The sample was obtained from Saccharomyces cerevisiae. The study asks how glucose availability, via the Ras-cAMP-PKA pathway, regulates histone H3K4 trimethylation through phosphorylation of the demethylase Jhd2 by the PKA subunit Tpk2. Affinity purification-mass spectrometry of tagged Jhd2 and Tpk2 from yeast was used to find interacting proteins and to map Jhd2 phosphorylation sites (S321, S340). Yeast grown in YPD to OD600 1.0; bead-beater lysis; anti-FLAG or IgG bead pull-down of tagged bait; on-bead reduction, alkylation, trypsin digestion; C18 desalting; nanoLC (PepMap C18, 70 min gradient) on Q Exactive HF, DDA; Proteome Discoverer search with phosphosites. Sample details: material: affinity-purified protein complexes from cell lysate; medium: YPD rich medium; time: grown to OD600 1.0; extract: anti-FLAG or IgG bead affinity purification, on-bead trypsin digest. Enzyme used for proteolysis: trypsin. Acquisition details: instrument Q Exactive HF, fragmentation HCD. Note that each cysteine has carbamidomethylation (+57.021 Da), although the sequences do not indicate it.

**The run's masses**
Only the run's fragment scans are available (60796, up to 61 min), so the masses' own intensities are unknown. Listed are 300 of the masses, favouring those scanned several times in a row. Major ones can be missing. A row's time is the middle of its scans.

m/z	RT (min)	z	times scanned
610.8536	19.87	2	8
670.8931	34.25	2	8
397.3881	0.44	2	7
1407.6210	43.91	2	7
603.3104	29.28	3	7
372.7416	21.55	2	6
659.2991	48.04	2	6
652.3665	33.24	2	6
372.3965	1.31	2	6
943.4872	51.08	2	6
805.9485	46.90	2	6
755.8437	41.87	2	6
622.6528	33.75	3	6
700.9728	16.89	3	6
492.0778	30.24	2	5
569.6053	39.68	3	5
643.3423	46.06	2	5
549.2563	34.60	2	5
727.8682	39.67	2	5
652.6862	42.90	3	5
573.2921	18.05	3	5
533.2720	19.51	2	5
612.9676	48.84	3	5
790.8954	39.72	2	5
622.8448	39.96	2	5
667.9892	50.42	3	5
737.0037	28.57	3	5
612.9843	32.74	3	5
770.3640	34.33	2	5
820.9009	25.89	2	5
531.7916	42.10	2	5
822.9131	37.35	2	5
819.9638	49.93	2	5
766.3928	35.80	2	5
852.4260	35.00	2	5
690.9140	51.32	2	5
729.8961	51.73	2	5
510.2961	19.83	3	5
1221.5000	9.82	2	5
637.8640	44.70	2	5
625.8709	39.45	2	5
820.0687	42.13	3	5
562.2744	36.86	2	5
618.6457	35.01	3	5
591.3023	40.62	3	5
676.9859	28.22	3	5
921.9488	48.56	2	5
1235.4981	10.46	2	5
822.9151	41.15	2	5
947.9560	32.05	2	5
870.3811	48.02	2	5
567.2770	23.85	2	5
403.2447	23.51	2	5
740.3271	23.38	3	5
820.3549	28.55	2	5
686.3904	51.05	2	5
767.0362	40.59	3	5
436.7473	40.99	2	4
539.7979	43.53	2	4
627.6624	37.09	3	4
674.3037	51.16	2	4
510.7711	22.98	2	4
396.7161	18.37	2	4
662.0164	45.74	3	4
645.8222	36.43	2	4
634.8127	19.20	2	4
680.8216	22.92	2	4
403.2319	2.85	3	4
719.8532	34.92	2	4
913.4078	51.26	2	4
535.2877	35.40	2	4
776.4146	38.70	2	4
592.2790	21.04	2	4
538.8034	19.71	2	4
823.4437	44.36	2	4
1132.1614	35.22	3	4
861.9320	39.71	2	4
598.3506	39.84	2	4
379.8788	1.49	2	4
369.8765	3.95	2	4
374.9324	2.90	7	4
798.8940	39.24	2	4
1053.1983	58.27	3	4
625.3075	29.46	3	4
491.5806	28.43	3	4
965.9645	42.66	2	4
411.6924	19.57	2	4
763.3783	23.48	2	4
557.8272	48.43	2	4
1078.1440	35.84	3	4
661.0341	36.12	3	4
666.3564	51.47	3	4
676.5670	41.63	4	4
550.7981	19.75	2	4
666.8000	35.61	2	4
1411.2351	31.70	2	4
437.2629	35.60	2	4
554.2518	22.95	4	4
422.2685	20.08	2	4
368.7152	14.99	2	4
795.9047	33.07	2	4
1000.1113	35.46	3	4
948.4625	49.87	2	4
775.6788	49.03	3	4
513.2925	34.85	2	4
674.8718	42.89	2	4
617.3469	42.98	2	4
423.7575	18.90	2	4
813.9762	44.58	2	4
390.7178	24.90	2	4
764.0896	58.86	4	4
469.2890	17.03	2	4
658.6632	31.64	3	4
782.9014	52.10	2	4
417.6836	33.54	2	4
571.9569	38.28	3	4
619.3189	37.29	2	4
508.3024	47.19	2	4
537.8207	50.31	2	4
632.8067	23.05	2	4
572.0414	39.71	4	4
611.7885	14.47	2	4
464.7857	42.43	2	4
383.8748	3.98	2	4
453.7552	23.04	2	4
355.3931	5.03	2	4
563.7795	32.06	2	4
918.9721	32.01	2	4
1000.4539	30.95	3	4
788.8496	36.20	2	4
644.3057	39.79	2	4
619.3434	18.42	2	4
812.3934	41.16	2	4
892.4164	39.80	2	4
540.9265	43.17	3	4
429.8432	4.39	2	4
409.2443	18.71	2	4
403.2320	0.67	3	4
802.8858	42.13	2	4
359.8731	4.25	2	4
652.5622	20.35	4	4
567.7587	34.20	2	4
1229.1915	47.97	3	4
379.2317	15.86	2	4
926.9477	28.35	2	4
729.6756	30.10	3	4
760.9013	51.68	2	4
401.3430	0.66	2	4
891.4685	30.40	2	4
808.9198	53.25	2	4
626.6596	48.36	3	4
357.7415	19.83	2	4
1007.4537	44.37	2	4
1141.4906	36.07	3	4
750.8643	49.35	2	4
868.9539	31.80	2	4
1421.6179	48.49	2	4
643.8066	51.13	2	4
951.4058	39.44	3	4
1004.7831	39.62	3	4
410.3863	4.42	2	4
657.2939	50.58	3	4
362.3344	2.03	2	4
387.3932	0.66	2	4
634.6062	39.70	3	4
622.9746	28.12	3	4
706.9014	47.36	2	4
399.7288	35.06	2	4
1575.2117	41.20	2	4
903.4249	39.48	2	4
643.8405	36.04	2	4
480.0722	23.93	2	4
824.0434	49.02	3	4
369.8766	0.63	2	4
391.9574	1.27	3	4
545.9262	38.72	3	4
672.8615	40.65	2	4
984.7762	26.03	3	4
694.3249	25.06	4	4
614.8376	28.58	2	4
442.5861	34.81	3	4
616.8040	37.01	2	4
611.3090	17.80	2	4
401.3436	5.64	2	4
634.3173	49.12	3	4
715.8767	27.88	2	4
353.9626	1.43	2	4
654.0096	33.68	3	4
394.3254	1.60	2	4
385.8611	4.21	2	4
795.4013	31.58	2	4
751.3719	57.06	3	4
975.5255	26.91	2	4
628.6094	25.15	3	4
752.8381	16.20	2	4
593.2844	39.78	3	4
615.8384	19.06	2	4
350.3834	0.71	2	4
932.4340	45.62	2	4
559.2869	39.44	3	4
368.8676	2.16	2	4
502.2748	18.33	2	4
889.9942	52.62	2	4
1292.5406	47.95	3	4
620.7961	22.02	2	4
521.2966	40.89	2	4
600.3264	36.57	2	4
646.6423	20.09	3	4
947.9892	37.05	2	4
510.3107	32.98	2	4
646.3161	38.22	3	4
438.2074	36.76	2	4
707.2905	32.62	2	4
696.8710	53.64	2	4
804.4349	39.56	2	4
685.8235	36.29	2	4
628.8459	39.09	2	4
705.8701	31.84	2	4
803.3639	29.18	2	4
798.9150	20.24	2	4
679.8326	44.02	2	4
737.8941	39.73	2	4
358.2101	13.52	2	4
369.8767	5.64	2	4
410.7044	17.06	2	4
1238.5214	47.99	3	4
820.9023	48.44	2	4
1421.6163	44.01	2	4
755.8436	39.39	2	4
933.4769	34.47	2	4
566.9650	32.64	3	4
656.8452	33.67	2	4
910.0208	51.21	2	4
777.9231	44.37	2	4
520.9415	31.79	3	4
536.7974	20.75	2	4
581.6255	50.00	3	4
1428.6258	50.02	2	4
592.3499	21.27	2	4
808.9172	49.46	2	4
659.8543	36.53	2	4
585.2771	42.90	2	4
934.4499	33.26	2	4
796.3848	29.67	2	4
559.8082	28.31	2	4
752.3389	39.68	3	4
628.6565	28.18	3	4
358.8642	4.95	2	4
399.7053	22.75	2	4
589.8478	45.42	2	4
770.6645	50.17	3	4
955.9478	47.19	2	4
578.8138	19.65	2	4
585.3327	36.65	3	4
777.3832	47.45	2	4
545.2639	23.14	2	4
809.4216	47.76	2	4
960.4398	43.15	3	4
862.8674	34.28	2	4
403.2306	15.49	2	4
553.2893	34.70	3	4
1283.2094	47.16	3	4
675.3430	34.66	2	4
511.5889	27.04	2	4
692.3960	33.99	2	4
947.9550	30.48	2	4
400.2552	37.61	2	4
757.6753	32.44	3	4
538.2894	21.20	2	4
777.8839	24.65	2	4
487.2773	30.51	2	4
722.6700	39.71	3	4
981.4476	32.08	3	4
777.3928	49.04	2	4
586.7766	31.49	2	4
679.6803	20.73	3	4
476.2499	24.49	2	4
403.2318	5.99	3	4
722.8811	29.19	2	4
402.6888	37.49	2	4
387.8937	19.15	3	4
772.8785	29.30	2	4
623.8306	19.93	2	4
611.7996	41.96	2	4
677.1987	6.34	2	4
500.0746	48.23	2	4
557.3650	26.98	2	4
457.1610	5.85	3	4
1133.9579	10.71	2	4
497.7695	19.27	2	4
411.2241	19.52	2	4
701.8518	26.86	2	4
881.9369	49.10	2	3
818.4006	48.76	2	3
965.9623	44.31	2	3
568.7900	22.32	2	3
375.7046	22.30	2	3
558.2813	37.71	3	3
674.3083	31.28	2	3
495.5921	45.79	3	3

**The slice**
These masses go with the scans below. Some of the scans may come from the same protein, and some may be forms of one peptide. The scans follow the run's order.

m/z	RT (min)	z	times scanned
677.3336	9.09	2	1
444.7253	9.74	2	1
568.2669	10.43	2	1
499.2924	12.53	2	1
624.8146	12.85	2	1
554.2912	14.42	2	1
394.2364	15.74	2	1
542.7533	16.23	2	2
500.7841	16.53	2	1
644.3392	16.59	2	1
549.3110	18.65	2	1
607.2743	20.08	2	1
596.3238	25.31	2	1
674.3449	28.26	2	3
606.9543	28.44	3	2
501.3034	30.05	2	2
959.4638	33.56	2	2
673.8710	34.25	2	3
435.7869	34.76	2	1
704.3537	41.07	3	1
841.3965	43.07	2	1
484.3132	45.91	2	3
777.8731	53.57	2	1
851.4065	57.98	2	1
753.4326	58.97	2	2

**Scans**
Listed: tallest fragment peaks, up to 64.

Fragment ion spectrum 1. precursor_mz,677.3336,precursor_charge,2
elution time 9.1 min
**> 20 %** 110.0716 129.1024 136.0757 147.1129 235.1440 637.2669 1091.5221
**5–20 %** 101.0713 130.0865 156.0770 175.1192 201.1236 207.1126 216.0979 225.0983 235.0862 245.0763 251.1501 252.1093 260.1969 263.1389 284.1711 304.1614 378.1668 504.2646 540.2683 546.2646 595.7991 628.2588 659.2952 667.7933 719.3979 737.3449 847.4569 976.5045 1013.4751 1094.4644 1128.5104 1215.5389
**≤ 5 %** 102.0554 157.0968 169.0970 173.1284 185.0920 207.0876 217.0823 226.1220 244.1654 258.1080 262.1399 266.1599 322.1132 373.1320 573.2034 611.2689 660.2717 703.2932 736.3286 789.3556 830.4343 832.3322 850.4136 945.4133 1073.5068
Ranked matches: {"YVDEQSKN(+0.98)ELK": "85%", "none of these": "15%"}
Source protein: Small ribosomal subunit protein uS9A (RPS16A, P0CX51)
Marked peaks: y_1 +K 147.1129, y_2 +L 260.1969, y_4 +N(+0.98)E 504.2646, y_6 +SK 719.3979, y_7 +Q 847.4569, y_9 +DE 1091.5221, y_9^2 546.2646, y_10^2 +V 595.7991, b_2 +YV 263.1389, b_3 +D 378.1668, b_9 1094.4644, y_1-H2O 129.1024, y_1-NH3 130.0865, y_9-H2O 1073.5068, a_2 235.1440, int QS 216.0979, int DE-CO 217.0823, int DE 245.0763, int EQ 258.1080, immonium Q 101.0713, immonium E 102.0554, immonium Y 136.0757

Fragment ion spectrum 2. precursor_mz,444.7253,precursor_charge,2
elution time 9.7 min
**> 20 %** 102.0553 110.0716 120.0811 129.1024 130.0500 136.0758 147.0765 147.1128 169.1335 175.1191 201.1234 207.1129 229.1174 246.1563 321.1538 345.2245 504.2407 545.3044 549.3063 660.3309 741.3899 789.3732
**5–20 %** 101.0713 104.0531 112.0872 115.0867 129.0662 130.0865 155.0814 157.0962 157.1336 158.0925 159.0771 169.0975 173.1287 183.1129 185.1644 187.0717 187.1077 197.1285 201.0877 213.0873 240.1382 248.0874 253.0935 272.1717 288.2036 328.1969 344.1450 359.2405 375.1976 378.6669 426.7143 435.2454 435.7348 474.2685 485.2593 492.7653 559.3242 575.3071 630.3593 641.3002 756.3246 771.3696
Ranked matches: {"VEDAEGLR": "99%"}
Source protein: ATP-dependent RNA helicase eIF4A (TIF1, P10081)
Marked peaks: y_1 +R 175.1191, y_2 +L 288.2036, y_3 +G 345.2245, y_4 +E 474.2685, y_5 +A 545.3044, y_6 +D 660.3309, y_7 +E 789.3732, b_2 +VE 229.1174, b_3 +D 344.1450, y_1-NH3 158.0925, y_3-NH3 328.1969, y_7-H2O 771.3696, a_2 201.1234, immonium E 102.0553, immonium R-NH3 112.0872

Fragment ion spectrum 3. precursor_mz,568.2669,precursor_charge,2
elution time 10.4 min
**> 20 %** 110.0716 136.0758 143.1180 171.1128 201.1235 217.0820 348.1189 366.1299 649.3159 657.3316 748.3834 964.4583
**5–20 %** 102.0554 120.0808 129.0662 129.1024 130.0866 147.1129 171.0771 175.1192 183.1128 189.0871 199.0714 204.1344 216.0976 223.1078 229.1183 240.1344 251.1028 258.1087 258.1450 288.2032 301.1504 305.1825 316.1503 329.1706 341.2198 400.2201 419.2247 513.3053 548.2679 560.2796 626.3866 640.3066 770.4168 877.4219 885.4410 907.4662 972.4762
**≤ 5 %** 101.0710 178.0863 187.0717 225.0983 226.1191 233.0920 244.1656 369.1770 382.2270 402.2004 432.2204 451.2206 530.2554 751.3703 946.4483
Ranked matches: {"YSDLPQQER": "90%"}
Source protein: ATP-dependent RNA helicase eIF4A (TIF1, P10081)
Marked peaks: y_1 +R 175.1192, y_3 +QE 432.2204, y_4 +Q 560.2796, y_5 +P 657.3316, y_5^2 329.1706, y_6 +L 770.4168, y_7 +D 885.4410, y_8 +S 972.4762, b_2 +YS 251.1028, b_3 +D 366.1299, y_5-NH3 640.3066, b_2-H2O 233.0920, b_3-H2O 348.1189, a_2 223.1078, int SDL 316.1503, immonium Q 101.0710, immonium E 102.0554, immonium Y 136.0758

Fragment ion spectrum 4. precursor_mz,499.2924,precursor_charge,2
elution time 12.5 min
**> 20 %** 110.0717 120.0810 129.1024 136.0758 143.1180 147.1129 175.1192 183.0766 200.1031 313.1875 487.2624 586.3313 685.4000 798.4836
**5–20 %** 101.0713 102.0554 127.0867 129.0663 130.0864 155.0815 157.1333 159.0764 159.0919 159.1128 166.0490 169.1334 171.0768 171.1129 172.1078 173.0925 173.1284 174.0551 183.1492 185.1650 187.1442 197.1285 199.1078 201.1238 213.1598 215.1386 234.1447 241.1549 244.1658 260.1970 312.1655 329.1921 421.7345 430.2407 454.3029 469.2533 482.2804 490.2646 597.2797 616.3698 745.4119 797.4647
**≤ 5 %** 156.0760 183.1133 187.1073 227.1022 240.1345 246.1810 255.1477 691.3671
Ranked matches: {"AQIVVGTPGR": "99%"}
Source protein: ATP-dependent RNA helicase eIF4A (TIF1, P10081)
Marked peaks: y_1 +R 175.1192, y_3 +PG 329.1921, y_4 +T 430.2407, y_5 +G 487.2624, y_6 +V 586.3313, y_7 +V 685.4000, y_8 +I 798.4836, b_2 +AQ 200.1031, b_3 +I 313.1875, y_3-NH3 312.1655, y_5-H2O 469.2533, b_2-NH3 183.0766, a_2 172.1078, int PG-CO 127.0867, int PG 155.0815, int GT 159.0764, int TP-CO 171.1129, int IV-CO 185.1650, int TP 199.1078, int IV 213.1598, immonium Q 101.0713

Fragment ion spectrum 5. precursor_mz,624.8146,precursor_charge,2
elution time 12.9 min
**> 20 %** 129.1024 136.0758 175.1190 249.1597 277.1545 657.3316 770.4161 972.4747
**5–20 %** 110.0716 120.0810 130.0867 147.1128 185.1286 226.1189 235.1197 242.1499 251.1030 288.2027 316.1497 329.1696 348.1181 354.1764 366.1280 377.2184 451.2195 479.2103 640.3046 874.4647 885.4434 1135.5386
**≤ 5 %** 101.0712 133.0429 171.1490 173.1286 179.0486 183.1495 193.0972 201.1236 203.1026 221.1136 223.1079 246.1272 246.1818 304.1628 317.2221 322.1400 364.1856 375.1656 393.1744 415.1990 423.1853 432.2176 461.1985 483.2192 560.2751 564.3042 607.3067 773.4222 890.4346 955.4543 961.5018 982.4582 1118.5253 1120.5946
Relative to scan 3, the neutral mass is about 113.10 Da heavier. Recurring here: that scan's y_1, y_3, y_4, y_5, y_5^2, y_6, y_7 and y_8.
Ranked matches: {"IYSDLPQQER": "99%"}
Source protein: ATP-dependent RNA helicase eIF4A (TIF1, P10081)
Marked peaks: y_1 +R 175.1190, y_2 +E 304.1628, y_3 +Q 432.2176, y_4 +Q 560.2751, y_5 +P 657.3316, y_5^2 329.1696, y_6 +L 770.4161, y_7 +D 885.4434, y_8 +S 972.4747, y_9 +Y 1135.5386, b_2 +IY 277.1545, b_3 +S 364.1856, b_4 +D 479.2103, y_5-NH3 640.3046, y_8-NH3 955.4543, b_4-H2O 461.1985, a_2 249.1597, a_4 451.2195, int YS-CO 223.1079, int PQ 226.1189, int YS 251.1030, int SDL 316.1497, int YSD-H2O 348.1181, int PQQ 354.1764, int YSD 366.1280, int PQQE 483.2192, immonium Q 101.0712, immonium Y 136.0758

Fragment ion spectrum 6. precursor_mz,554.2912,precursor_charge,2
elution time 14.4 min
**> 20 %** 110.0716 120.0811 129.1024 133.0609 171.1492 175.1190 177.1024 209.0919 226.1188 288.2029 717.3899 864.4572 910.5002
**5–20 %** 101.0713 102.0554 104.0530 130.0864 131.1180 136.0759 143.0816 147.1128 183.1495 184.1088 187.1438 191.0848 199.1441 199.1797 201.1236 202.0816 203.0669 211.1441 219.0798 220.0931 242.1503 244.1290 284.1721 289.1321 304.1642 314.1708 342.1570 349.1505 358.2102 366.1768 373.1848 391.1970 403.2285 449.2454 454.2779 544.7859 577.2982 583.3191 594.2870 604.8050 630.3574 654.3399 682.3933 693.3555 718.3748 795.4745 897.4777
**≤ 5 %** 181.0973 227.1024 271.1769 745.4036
Ranked matches: {"DKFSNIDIR": "99%"}
Source protein: Small ribosomal subunit protein uS9A (RPS16A, P0CX51)
Marked peaks: y_1 +R 175.1190, y_2 +I 288.2029, y_3 +D 403.2285, y_5 +NI 630.3574, y_6 +S 717.3899, y_7 +F 864.4572, b_2 +DK 244.1290, b_3 +F 391.1970, y_2-NH3 271.1769, b_2-H2O 226.1188, b_2-NH3 227.1024, b_3-H2O 373.1848, int FSN 349.1505, immonium F 120.0811

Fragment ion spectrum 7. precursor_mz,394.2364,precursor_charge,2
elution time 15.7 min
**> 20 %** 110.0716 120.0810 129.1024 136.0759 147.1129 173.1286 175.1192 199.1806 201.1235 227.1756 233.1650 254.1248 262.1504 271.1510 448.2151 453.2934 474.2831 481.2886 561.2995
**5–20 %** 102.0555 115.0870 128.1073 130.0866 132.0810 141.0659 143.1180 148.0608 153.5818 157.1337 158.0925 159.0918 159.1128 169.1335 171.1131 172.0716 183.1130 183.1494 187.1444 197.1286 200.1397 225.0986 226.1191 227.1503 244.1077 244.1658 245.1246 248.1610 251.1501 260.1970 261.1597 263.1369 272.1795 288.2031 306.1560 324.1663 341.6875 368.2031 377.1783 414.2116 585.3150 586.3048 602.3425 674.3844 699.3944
Ranked matches: {"LLIADSR": "99%"}
Source protein: Small ribosomal subunit protein uS9A (RPS16A, P0CX51)
Marked peaks: y_1 +R 175.1192, y_2 +S 262.1504, y_3 +D 377.1783, y_4 +A 448.2151, y_5 +I 561.2995, y_6 +L 674.3844, b_2 +LL 227.1756, y_1-NH3 158.0925, y_2-NH3 245.1246, a_2 199.1806

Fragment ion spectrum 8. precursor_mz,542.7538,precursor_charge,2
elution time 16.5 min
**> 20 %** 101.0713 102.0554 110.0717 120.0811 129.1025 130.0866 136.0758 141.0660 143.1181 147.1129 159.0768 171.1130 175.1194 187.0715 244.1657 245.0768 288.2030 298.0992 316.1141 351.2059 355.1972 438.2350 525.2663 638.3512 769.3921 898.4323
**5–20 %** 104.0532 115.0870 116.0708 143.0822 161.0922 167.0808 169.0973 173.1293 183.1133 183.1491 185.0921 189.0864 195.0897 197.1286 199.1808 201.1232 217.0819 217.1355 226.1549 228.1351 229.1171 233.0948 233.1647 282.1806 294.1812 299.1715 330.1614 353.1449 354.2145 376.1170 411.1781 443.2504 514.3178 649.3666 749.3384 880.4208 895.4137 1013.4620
Ranked matches: {"ADEMLSSGFK": "99%"}
Source protein: ATP-dependent RNA helicase eIF4A (TIF1, P10081)
Marked peaks: y_1 +K 147.1129, y_2 +F 294.1812, y_3 +G 351.2059, y_4 +S 438.2350, y_5 +S 525.2663, y_6 +L 638.3512, y_7 +M 769.3921, y_8 +E 898.4323, y_9 +D 1013.4620, b_2 +AD 187.0715, b_3 +E 316.1141, y_1-H2O 129.1025, y_1-NH3 130.0866, y_8-H2O 880.4208, a_2 159.0768, int LS-CO 173.1293, int LS-H2O 183.1133, int LS 201.1232, int DE-CO 217.0819, int DE 245.0768, int DEM 376.1170, immonium E 102.0554, immonium M 104.0532, immonium F 120.0811

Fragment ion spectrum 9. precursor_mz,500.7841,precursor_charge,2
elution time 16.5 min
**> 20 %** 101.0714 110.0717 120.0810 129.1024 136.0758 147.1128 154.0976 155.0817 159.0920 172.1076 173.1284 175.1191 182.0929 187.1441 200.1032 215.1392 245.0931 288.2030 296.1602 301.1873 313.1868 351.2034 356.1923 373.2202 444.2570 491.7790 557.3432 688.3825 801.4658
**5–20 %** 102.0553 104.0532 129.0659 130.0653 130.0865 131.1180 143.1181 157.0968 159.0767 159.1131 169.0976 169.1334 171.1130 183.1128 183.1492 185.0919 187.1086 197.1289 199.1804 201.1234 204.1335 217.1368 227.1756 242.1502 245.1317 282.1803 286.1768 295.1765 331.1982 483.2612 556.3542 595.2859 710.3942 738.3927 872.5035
Ranked matches: {"QALMLAPTR": "99%"}
Source protein: ATP-dependent RNA helicase eIF4A (TIF1, P10081)
Marked peaks: y_1 +R 175.1191, y_3 +PT 373.2202, y_4 +A 444.2570, y_5 +L 557.3432, y_6 +M 688.3825, y_7 +L 801.4658, y_8 +A 872.5035, b_2 +QA 200.1032, b_3 +L 313.1868, y_3-NH3 356.1923, b_2-H2O 182.0929, b_3-H2O 295.1765, b_3-NH3 296.1602, a_1 101.0714, a_2 172.1076, prec-H2O^2 491.7790, int AP 169.0976, int LM-CO 217.1368, int LM 245.1317, int LAP 282.1803, immonium M 104.0532

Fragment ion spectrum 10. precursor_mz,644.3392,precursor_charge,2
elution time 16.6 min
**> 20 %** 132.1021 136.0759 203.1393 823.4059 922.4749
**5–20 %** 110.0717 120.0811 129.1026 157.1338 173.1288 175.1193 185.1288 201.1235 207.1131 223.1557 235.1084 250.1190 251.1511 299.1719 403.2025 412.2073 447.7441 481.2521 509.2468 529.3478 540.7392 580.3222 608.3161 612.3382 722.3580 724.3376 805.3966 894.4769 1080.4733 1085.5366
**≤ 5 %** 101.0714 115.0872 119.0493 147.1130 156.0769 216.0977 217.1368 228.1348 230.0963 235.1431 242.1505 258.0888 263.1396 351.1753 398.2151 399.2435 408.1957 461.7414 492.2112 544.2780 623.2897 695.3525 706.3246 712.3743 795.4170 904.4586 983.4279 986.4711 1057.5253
Ranked matches: {"VTGGGHVSQVYAI": "99%"}
Source protein: Small ribosomal subunit protein uS9A (RPS16A, P0CX51)
Marked peaks: y_1 +I 132.1021, y_2 +A 203.1393, y_11^2 544.2780, b_2 +VT 201.1235, b_6 509.2468, b_7 +V 608.3161, b_8 +S 695.3525, b_9 +Q 823.4059, b_9^2 412.2073, b_10 +V 922.4749, b_10^2 461.7414, b_11 +Y 1085.5366, y_2-H2O 185.1288, b_9-H2O 805.3966, b_9-H2O^2 403.2025, b_10-H2O 904.4586, a_2 173.1288, a_6 481.2521, a_7 580.3222, a_9 795.4170, a_10 894.4769, int YA-CO 207.1131, int SQ 216.0977, int QV 228.1348, int YA 235.1084, int VY-CO 235.1431, int VY 263.1396, int GGHV 351.1753, immonium Q 101.0714, immonium H 110.0717, immonium Y 136.0759

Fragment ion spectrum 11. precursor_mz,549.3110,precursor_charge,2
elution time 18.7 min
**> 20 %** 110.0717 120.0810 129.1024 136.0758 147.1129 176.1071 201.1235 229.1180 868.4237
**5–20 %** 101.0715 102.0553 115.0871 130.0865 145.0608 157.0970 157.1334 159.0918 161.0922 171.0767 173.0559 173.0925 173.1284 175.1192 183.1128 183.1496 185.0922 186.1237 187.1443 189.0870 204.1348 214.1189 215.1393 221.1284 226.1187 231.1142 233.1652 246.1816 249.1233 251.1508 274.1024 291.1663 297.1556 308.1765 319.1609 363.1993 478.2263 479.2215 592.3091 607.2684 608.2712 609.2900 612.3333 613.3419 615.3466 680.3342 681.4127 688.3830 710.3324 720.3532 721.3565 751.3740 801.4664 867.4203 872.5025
Against scan 9, this peptide measures about 97.05 Da heavier. Shared peaks include that scan's y_1, y_6, y_7 and y_8. Moved by the same mass: scan 9's b_2 to 297.1556 (b_3 here).
Ranked matches: {"PQALMLAPTR": "65%", "none of these": "35%"}
Source protein: ATP-dependent RNA helicase eIF4A (TIF1, P10081), if the peptide is right
Marked peaks: y_1 +R 175.1192, y_6 688.3830, y_7 +L 801.4664, y_8 +A 872.5025, b_2 +PQ 226.1187, b_3 +A 297.1556, immonium Q 101.0715

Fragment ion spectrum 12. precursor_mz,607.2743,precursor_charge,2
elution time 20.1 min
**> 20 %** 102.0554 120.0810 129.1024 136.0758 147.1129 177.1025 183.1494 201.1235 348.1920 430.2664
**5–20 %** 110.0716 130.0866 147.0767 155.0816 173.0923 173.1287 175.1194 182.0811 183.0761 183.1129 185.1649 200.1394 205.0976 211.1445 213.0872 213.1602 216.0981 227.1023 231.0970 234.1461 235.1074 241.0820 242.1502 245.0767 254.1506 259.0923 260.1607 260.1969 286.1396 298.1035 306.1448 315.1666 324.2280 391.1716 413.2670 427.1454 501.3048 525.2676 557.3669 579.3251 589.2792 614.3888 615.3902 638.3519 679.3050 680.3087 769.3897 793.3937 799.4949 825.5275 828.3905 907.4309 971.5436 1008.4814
Relative to scan 8, the neutral mass is about 129.04 Da heavier. Shared peaks include scan 8's y_1, y_5, y_6 and y_7.
Ranked matches: {"EADEMLSSGFK": "90%"}
Source protein: ATP-dependent RNA helicase eIF4A (TIF1, P10081)
Marked peaks: y_1 +K 147.1129, y_5 525.2676, y_6 +L 638.3519, y_7 +M 769.3897, y_1-H2O 129.1024, y_1-NH3 130.0866, b_2-H2O 183.0761, b_3-H2O 298.1035, b_4-H2O 427.1454, a_1 102.0554, a_2 173.0923, immonium F 120.0810

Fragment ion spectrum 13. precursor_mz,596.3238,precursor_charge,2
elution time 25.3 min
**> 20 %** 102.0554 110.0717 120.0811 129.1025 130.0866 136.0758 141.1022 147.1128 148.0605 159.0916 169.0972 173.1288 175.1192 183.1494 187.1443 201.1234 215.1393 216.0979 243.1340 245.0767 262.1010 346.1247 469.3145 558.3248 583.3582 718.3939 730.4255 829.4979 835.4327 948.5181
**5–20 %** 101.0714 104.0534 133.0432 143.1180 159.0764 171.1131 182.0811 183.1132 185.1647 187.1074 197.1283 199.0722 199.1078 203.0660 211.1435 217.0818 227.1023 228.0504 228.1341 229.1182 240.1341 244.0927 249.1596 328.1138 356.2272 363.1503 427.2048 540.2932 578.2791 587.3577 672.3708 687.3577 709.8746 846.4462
Ranked matches: {"KGVAINFVTNE": "99%"}
Source protein: ATP-dependent RNA helicase eIF4A (TIF1, P10081)
Marked peaks: y_1 +E 148.0605, y_2 +N 262.1010, y_3 +T 363.1503, b_4 356.2272, b_5 +I 469.3145, b_6 +N 583.3582, b_7 +F 730.4255, b_8 +V 829.4979, y_2-H2O 244.0927, y_2-NH3 245.0767, y_3-NH3 346.1247, b_2-NH3 169.0972, int GVA 228.1341, immonium E 102.0554, immonium F 120.0811

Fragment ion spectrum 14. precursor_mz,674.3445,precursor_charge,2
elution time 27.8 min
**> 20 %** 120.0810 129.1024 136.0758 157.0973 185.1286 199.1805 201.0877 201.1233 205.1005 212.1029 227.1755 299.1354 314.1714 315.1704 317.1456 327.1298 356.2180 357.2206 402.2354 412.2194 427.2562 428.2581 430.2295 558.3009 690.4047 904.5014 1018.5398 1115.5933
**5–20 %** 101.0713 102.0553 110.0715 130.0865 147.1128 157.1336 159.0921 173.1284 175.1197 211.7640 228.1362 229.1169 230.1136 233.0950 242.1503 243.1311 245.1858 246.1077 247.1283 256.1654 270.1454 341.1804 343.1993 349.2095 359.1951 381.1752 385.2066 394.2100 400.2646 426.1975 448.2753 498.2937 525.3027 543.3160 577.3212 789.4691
Ranked matches: {"TMPNDVLEVTTK": "99%"}
Source protein: ATP-dependent RNA helicase eIF4A (TIF1, P10081)
Marked peaks: y_1 +K 147.1128, y_3 +TT 349.2095, y_4 +V 448.2753, y_5 +E 577.3212, y_6 +L 690.4047, y_7 +V 789.4691, y_8 +D 904.5014, y_9 +N 1018.5398, y_10 +P 1115.5933, y_10^2 558.3009, b_2 +TM 233.0950, y_1-H2O 129.1024, y_1-NH3 130.0865, a_2 205.1005, immonium E 102.0553

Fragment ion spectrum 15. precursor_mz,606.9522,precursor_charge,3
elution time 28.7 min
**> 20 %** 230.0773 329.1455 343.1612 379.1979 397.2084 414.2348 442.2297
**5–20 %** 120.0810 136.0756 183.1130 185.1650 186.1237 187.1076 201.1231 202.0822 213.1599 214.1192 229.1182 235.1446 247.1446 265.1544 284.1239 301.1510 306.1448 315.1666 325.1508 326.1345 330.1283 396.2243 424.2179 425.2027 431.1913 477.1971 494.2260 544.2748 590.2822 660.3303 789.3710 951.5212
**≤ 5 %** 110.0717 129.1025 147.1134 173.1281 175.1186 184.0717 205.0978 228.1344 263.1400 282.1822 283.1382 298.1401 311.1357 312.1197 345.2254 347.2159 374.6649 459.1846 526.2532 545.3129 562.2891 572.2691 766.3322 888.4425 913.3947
Against scan 2, the neutral mass is about 930.40 Da heavier. The peaks in common include that scan's y_1, y_3, y_5, y_6 and y_7.
Ranked matches: {"HACIGGTSFVEDAEGLR": "65%", "none of these": "35%"}
Source protein: ATP-dependent RNA helicase eIF4A (TIF1, P10081), if the peptide is right
Marked peaks: y_1 +R 175.1186, y_3 +GL 345.2254, y_5 +AE 545.3129, y_6 +D 660.3303, y_7 +E 789.3710, y_8 +V 888.4425, b_15^2 766.3322, b_9-H2O 913.3947, immonium H 110.0717, immonium F 120.0810

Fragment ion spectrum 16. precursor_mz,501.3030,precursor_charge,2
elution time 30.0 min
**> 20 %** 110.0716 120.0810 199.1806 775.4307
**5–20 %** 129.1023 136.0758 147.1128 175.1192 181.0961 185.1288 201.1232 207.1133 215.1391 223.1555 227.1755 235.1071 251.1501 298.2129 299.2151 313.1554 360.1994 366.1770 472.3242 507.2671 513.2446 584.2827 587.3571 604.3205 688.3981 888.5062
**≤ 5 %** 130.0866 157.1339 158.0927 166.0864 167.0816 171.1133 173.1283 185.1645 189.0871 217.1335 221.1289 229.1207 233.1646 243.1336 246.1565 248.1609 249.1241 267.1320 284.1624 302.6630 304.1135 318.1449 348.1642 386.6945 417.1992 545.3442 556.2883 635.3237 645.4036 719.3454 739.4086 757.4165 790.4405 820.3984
Ranked matches: {"LISTDLLAR": "99%"}
Source protein: ATP-dependent RNA helicase eIF4A (TIF1, P10081)
Marked peaks: y_1 +R 175.1192, y_2 +A 246.1565, y_4 +LL 472.3242, y_5 +D 587.3571, y_6 +T 688.3981, y_7 +S 775.4307, b_2 +LI 227.1755, y_1-NH3 158.0927, y_7-H2O 757.4165, a_2 199.1806, int LA-CO 157.1339, int IS-CO 173.1283, int LA 185.1288, int ST 189.0871, int IS 201.1232, int DL 229.1207, int LLA 298.2129, int STD 304.1135, int ISTD 417.1992

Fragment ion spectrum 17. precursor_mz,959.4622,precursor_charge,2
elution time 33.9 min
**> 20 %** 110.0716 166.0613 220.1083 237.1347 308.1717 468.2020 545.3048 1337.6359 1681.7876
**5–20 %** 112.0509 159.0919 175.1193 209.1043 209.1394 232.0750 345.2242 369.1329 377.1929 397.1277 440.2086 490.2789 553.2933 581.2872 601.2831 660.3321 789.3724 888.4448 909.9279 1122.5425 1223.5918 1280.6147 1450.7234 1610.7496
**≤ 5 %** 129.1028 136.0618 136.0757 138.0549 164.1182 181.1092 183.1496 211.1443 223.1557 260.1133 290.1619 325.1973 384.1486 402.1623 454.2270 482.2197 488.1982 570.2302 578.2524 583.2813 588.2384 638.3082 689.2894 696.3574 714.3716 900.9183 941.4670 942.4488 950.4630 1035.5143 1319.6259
Against scan 2, this peptide measures about 1029.47 Da heavier. Shared peaks include that scan's y_1, y_3, y_5, y_6 and y_7.
Ranked matches: {"VHACIGGTSFVEDAEGLR": "99%"}
Source protein: ATP-dependent RNA helicase eIF4A (TIF1, P10081)
Marked peaks: y_1 +R 175.1193, y_3 +GL 345.2242, y_5 +AE 545.3048, y_6 +D 660.3321, y_7 +E 789.3724, y_8 +V 888.4448, y_9 +F 1035.5143, y_10 +S 1122.5425, y_11 +T 1223.5918, y_12 +G 1280.6147, y_13 +G 1337.6359, y_14 +I 1450.7234, y_15 +C 1610.7496, y_16 +A 1681.7876, y_17^2 +H 909.9279, b_2 +VH 237.1347, b_3 +A 308.1717, b_4 +C 468.2020, b_5 +I 581.2872, b_6 +G 638.3082, y_13-H2O 1319.6259, y_17-H2O^2 900.9183, b_3-H2O 290.1619, a_2 209.1394, a_4 440.2086, a_5 553.2933, prec-H2O^2 950.4630, int HA-CO 181.1092, int HA 209.1043, int AC 232.0750, int HAC 369.1329, int HACI 482.2197, immonium H 110.0716

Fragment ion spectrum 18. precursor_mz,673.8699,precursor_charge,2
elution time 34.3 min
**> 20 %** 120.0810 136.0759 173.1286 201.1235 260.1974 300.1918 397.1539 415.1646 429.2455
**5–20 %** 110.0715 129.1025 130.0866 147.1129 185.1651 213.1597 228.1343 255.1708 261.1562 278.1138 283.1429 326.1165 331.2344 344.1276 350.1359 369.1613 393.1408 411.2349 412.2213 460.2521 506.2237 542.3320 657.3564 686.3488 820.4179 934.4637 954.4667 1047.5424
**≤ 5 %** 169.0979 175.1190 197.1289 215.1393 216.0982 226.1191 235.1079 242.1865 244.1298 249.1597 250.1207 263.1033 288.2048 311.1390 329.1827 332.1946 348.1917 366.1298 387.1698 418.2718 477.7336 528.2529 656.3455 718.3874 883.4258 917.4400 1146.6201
Ranked matches: {"SLVINYDLPANK": "99%"}
Source protein: ATP-dependent RNA helicase eIF4A (TIF1, P10081)
Marked peaks: y_1 +K 147.1129, y_2 +N 261.1562, y_3 +A 332.1946, y_4 +P 429.2455, y_5 +L 542.3320, y_6 +D 657.3564, y_6^2 329.1827, y_7 +Y 820.4179, y_8 +N 934.4637, y_9 +I 1047.5424, y_10 +V 1146.6201, b_2 +SL 201.1235, b_3 +V 300.1918, y_1-H2O 129.1025, y_1-NH3 130.0866, y_2-NH3 244.1298, y_4-H2O 411.2349, y_4-NH3 412.2213, y_8-NH3 917.4400, a_2 173.1286, int PA 169.0979, int LV-CO 185.1651, int LV 213.1597, int IN 228.1343, int NY-CO 250.1207, int NY 278.1138, int PAN 283.1429, int NYD 393.1408, int INYD 506.2237, immonium Y 136.0759

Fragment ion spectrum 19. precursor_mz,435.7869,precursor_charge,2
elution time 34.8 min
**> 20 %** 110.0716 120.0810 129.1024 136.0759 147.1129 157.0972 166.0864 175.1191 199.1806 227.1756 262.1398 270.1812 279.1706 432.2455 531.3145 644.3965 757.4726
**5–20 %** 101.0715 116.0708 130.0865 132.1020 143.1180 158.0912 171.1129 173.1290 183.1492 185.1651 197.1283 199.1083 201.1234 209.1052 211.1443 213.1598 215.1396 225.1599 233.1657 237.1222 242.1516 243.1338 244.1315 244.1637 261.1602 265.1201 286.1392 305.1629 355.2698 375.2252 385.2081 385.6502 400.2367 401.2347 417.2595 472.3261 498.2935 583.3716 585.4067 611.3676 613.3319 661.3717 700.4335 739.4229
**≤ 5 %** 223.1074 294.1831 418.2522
Ranked matches: {"LLLVGLDK": "99%"}
Source protein: Small ribosomal subunit protein uS9A (RPS16A, P0CX51)
Marked peaks: y_1 +K 147.1129, y_2 +D 262.1398, y_3 +L 375.2252, y_4 +G 432.2455, y_5 +V 531.3145, y_6 +L 644.3965, b_2 +LL 227.1756, y_1-H2O 129.1024, y_1-NH3 130.0865, y_2-H2O 244.1315, a_2 199.1806, int LVG 270.1812, int GLD 286.1392, int VGLD 385.2081

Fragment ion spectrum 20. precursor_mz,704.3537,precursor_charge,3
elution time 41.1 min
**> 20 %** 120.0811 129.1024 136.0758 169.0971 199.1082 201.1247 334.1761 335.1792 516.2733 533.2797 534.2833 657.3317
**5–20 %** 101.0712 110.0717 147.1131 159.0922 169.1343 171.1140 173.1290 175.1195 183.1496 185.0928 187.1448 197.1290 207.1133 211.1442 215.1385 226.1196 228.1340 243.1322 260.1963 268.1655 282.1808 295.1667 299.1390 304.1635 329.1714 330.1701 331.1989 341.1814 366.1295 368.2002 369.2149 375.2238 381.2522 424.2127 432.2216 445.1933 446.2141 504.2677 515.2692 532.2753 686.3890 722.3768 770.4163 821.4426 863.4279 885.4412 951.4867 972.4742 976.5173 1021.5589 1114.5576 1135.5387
Relative to scan 5, the neutral mass is about 862.42 Da heavier. Shared peaks include scan 5's y_2, y_3, y_5, y_5^2, y_6, y_7, y_8 and y_9.
Ranked matches: {"NDKFTVSAIYSDLPQQER": "99%"}
Source protein: ATP-dependent RNA helicase eIF4A (TIF1, P10081)
Marked peaks: y_1 +R 175.1195, y_2 +E 304.1635, y_3 +Q 432.2216, y_5 +PQ 657.3317, y_5^2 329.1714, y_6 +L 770.4163, y_7 +D 885.4412, y_8 +S 972.4742, y_9 +Y 1135.5387, b_8 863.4279, b_9 +I 976.5173, int YSD 366.1295, immonium Q 101.0712, immonium F 120.0811, immonium Y 136.0758

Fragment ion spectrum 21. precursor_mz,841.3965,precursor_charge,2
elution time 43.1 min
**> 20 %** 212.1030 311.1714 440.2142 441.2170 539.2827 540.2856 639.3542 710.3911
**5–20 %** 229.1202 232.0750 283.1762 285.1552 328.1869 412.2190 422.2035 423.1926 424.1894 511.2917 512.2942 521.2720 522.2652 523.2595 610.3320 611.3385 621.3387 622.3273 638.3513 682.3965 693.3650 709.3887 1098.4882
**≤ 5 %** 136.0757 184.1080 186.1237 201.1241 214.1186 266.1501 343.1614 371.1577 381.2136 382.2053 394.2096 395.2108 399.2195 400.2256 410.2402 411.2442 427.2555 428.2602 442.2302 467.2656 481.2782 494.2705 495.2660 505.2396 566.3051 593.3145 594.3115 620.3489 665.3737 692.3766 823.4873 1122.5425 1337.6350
Ranked matches: no peptide assigned

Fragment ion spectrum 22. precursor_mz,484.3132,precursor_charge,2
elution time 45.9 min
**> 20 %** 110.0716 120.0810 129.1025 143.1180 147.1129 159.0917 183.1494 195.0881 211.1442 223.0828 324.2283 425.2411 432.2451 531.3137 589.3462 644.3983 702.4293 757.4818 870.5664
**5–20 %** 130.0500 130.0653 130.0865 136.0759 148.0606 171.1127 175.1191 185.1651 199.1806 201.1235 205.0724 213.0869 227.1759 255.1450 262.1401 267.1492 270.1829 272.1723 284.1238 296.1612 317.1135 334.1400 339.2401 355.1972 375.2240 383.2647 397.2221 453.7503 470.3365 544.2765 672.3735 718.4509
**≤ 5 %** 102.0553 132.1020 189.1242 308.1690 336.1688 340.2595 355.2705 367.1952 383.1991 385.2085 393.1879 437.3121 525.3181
Against scan 19, this peptide measures about 97.05 Da heavier. Shared peaks include scan 19's y_1, y_2, y_3, y_4, y_5 and y_6. Moved by the same mass: that scan's b_2 to 324.2283 (b_3 here).
Ranked matches: {"PLLLVGLDK": "99%"}
Source protein: Small ribosomal subunit protein uS9A (RPS16A, P0CX51)
Marked peaks: y_1 +K 147.1129, y_2 +D 262.1401, y_3 +L 375.2240, y_4 +G 432.2451, y_5 +V 531.3137, y_6 +L 644.3983, y_7 +L 757.4818, y_8 +L 870.5664, b_2 +PL 211.1442, b_3 +L 324.2283, b_4 +L 437.3121, y_1-H2O 129.1025, y_1-NH3 130.0865, a_2 183.1494, int LVG 270.1829, int LLL 340.2595, int LLVG 383.2647, int VGLD 385.2085

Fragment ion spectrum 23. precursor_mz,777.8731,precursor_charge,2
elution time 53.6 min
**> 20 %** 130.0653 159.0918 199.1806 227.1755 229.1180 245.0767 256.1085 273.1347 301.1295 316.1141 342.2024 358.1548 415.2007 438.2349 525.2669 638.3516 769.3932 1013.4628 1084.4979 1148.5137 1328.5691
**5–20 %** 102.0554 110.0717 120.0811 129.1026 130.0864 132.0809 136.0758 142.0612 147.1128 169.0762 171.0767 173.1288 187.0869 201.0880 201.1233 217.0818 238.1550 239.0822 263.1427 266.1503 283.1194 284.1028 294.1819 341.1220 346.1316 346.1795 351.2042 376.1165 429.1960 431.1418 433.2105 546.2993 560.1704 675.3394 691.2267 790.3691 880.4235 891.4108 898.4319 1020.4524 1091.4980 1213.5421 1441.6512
Compared with scan 12, the neutral mass is about 341.20 Da heavier. Recurring here: scan 12's y_1, y_5, y_6 and y_7.
Ranked matches: {"ILDEADEMLSSGFK": "99%"}
Source protein: ATP-dependent RNA helicase eIF4A (TIF1, P10081)
Marked peaks: y_1 +K 147.1128, y_2 +F 294.1819, y_3 +G 351.2042, y_4 +S 438.2349, y_5 +S 525.2669, y_6 +L 638.3516, y_7 +M 769.3932, y_8 +E 898.4319, y_9 +D 1013.4628, y_10 +A 1084.4979, y_11 +E 1213.5421, y_12 +D 1328.5691, y_13 +L 1441.6512, b_2 +IL 227.1755, b_3 +D 342.2024, y_1-H2O 129.1026, y_1-NH3 130.0864, y_8-H2O 880.4235, a_2 199.1806, int DEA 316.1141, int DEM 376.1165, int LDEA 429.1960, int DEAD 431.1418, immonium E 102.0554, immonium F 120.0811

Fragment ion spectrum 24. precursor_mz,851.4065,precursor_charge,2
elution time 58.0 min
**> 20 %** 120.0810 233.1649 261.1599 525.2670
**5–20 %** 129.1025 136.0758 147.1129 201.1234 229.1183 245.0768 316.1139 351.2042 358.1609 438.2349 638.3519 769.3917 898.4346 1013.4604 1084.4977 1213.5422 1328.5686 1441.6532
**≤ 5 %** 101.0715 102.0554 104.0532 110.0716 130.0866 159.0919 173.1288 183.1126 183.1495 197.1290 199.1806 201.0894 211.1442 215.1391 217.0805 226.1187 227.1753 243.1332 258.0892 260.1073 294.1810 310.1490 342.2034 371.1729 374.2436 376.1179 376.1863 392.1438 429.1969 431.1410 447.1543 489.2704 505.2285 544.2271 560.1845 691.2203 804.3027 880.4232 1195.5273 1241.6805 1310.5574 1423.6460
Relative to scan 23, the neutral mass is about 147.07 Da heavier. Recurring here: that scan's y_6, y_7, y_8, y_9, y_10, y_11, y_12 and y_13. Shifted by that mass: scan 23's b_2 to 374.2436 (b_3 here), b_3 to 489.2704 (b_4 here).
Ranked matches: {"FILDEADEMLSSGFK": "99%"}
Source protein: ATP-dependent RNA helicase eIF4A (TIF1, P10081)
Marked peaks: y_1 +K 147.1129, y_2 +F 294.1810, y_3 +G 351.2042, y_4 +S 438.2349, y_5 +S 525.2670, y_6 +L 638.3519, y_7 +M 769.3917, y_8 +E 898.4346, y_9 +D 1013.4604, y_10 +A 1084.4977, y_11 +E 1213.5422, y_12 +D 1328.5686, y_13 +L 1441.6532, b_2 +FI 261.1599, b_3 +L 374.2436, b_4 +D 489.2704, y_1-H2O 129.1025, y_1-NH3 130.0866, y_8-H2O 880.4232, y_11-H2O 1195.5273, y_12-H2O 1310.5574, y_13-H2O 1423.6460, a_2 233.1649, int LS-CO 173.1288, int LS-H2O 183.1126, int IL-CO 199.1806, int LS 201.1234, int DE-CO 217.0805, int IL 227.1753, int LD 229.1183, int DE 245.0768, int DEA 316.1139, int ILD 342.2034, int LDE 358.1609, int DEM 376.1179, int LDEA 429.1969, int DEAD 431.1410, int ADEM 447.1543, immonium E 102.0554, immonium M 104.0532, immonium F 120.0810

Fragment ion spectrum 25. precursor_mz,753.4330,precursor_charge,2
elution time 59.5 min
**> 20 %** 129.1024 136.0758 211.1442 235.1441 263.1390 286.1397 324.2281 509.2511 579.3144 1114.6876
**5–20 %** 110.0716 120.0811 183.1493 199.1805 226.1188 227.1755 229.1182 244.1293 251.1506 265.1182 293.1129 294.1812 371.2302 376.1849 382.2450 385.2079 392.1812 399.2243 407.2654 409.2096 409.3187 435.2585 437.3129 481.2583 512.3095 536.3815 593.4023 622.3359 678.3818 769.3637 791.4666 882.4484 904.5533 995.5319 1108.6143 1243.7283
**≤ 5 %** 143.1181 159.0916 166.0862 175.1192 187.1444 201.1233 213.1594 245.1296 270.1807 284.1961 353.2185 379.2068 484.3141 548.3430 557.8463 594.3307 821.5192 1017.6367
Ranked matches: {"VYEPLLLVGLDKF": "99%"}
Source protein: Small ribosomal subunit protein uS9A (RPS16A, P0CX51)
Marked peaks: y_1 +F 166.0862, y_2 +K 294.1812, y_3 +D 409.2096, y_5 +GL 579.3144, y_6 +V 678.3818, y_7 +L 791.4666, y_8 +L 904.5533, y_9 +L 1017.6367, y_10 +P 1114.6876, y_10^2 557.8463, y_11 +E 1243.7283, b_2 +VY 263.1390, b_3 +E 392.1812, b_2-H2O 245.1296, a_2 235.1441, int PL-CO 183.1493, int LL-CO 199.1805, int LD-CO 201.1233, int PL 211.1442, int LV 213.1594, int LL 227.1755, int LD 229.1182, int DK 244.1293, int YE-CO 265.1182, int LVG 270.1807, int GLD 286.1397, int YE 293.1129, int PLL 324.2281, int VGLD 385.2079, int PLLL 437.3129, int PLLLV 536.3815, int PLLLVG 593.4023, immonium F 120.0811, immonium Y 136.0758

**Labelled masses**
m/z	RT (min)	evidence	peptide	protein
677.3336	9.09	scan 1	YVDEQSKN(+0.98)ELK	RPS16A
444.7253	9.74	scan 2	VEDAEGLR	TIF1
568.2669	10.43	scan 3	YSDLPQQER	TIF1
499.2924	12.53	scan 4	AQIVVGTPGR	TIF1
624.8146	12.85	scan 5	IYSDLPQQER	TIF1
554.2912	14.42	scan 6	DKFSNIDIR	RPS16A
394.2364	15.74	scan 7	LLIADSR	RPS16A
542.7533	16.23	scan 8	ADEMLSSGFK	TIF1
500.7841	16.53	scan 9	QALMLAPTR	TIF1
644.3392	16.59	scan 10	VTGGGHVSQVYAI	RPS16A
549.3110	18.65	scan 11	PQALMLAPTR (uncertain)	TIF1, if the peptide is right
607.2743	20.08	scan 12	EADEMLSSGFK	TIF1
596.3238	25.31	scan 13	KGVAINFVTNE	TIF1
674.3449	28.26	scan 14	TMPNDVLEVTTK	TIF1
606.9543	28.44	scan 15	HACIGGTSFVEDAEGLR (uncertain)	TIF1, if the peptide is right
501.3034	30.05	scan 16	LISTDLLAR	TIF1
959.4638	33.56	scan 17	VHACIGGTSFVEDAEGLR	TIF1
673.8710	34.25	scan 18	SLVINYDLPANK	TIF1
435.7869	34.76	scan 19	LLLVGLDK	RPS16A
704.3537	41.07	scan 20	NDKFTVSAIYSDLPQQER	TIF1
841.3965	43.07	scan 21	unassigned	-
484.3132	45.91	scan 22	PLLLVGLDK	RPS16A
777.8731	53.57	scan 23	ILDEADEMLSSGFK	TIF1
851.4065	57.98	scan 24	FILDEADEMLSSGFK	TIF1
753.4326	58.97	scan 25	VYEPLLLVGLDKF	RPS16A

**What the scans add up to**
- Scans 1, 6, 7, 10, 19, 22 and 25: 7 peptides of Small ribosomal subunit protein uS9A (RPS16A, P0CX51). These scans cover residues 48-66, 69-81, 96-106 and 116-122 of its 143 residues.
- Scans 2, 3, 4, 5, 8, 9, 12, 13, 14, 16, 17, 18, 20, 23 and 24: 15 peptides of ATP-dependent RNA helicase eIF4A (TIF1, P10081). These scans cover residues 92-100, 121-138, 140-149, 167-181, 203-214, 282-299, 314-322, 330-341 and 357-367 of its 395 residues. Scans 11 and 15 may belong here too.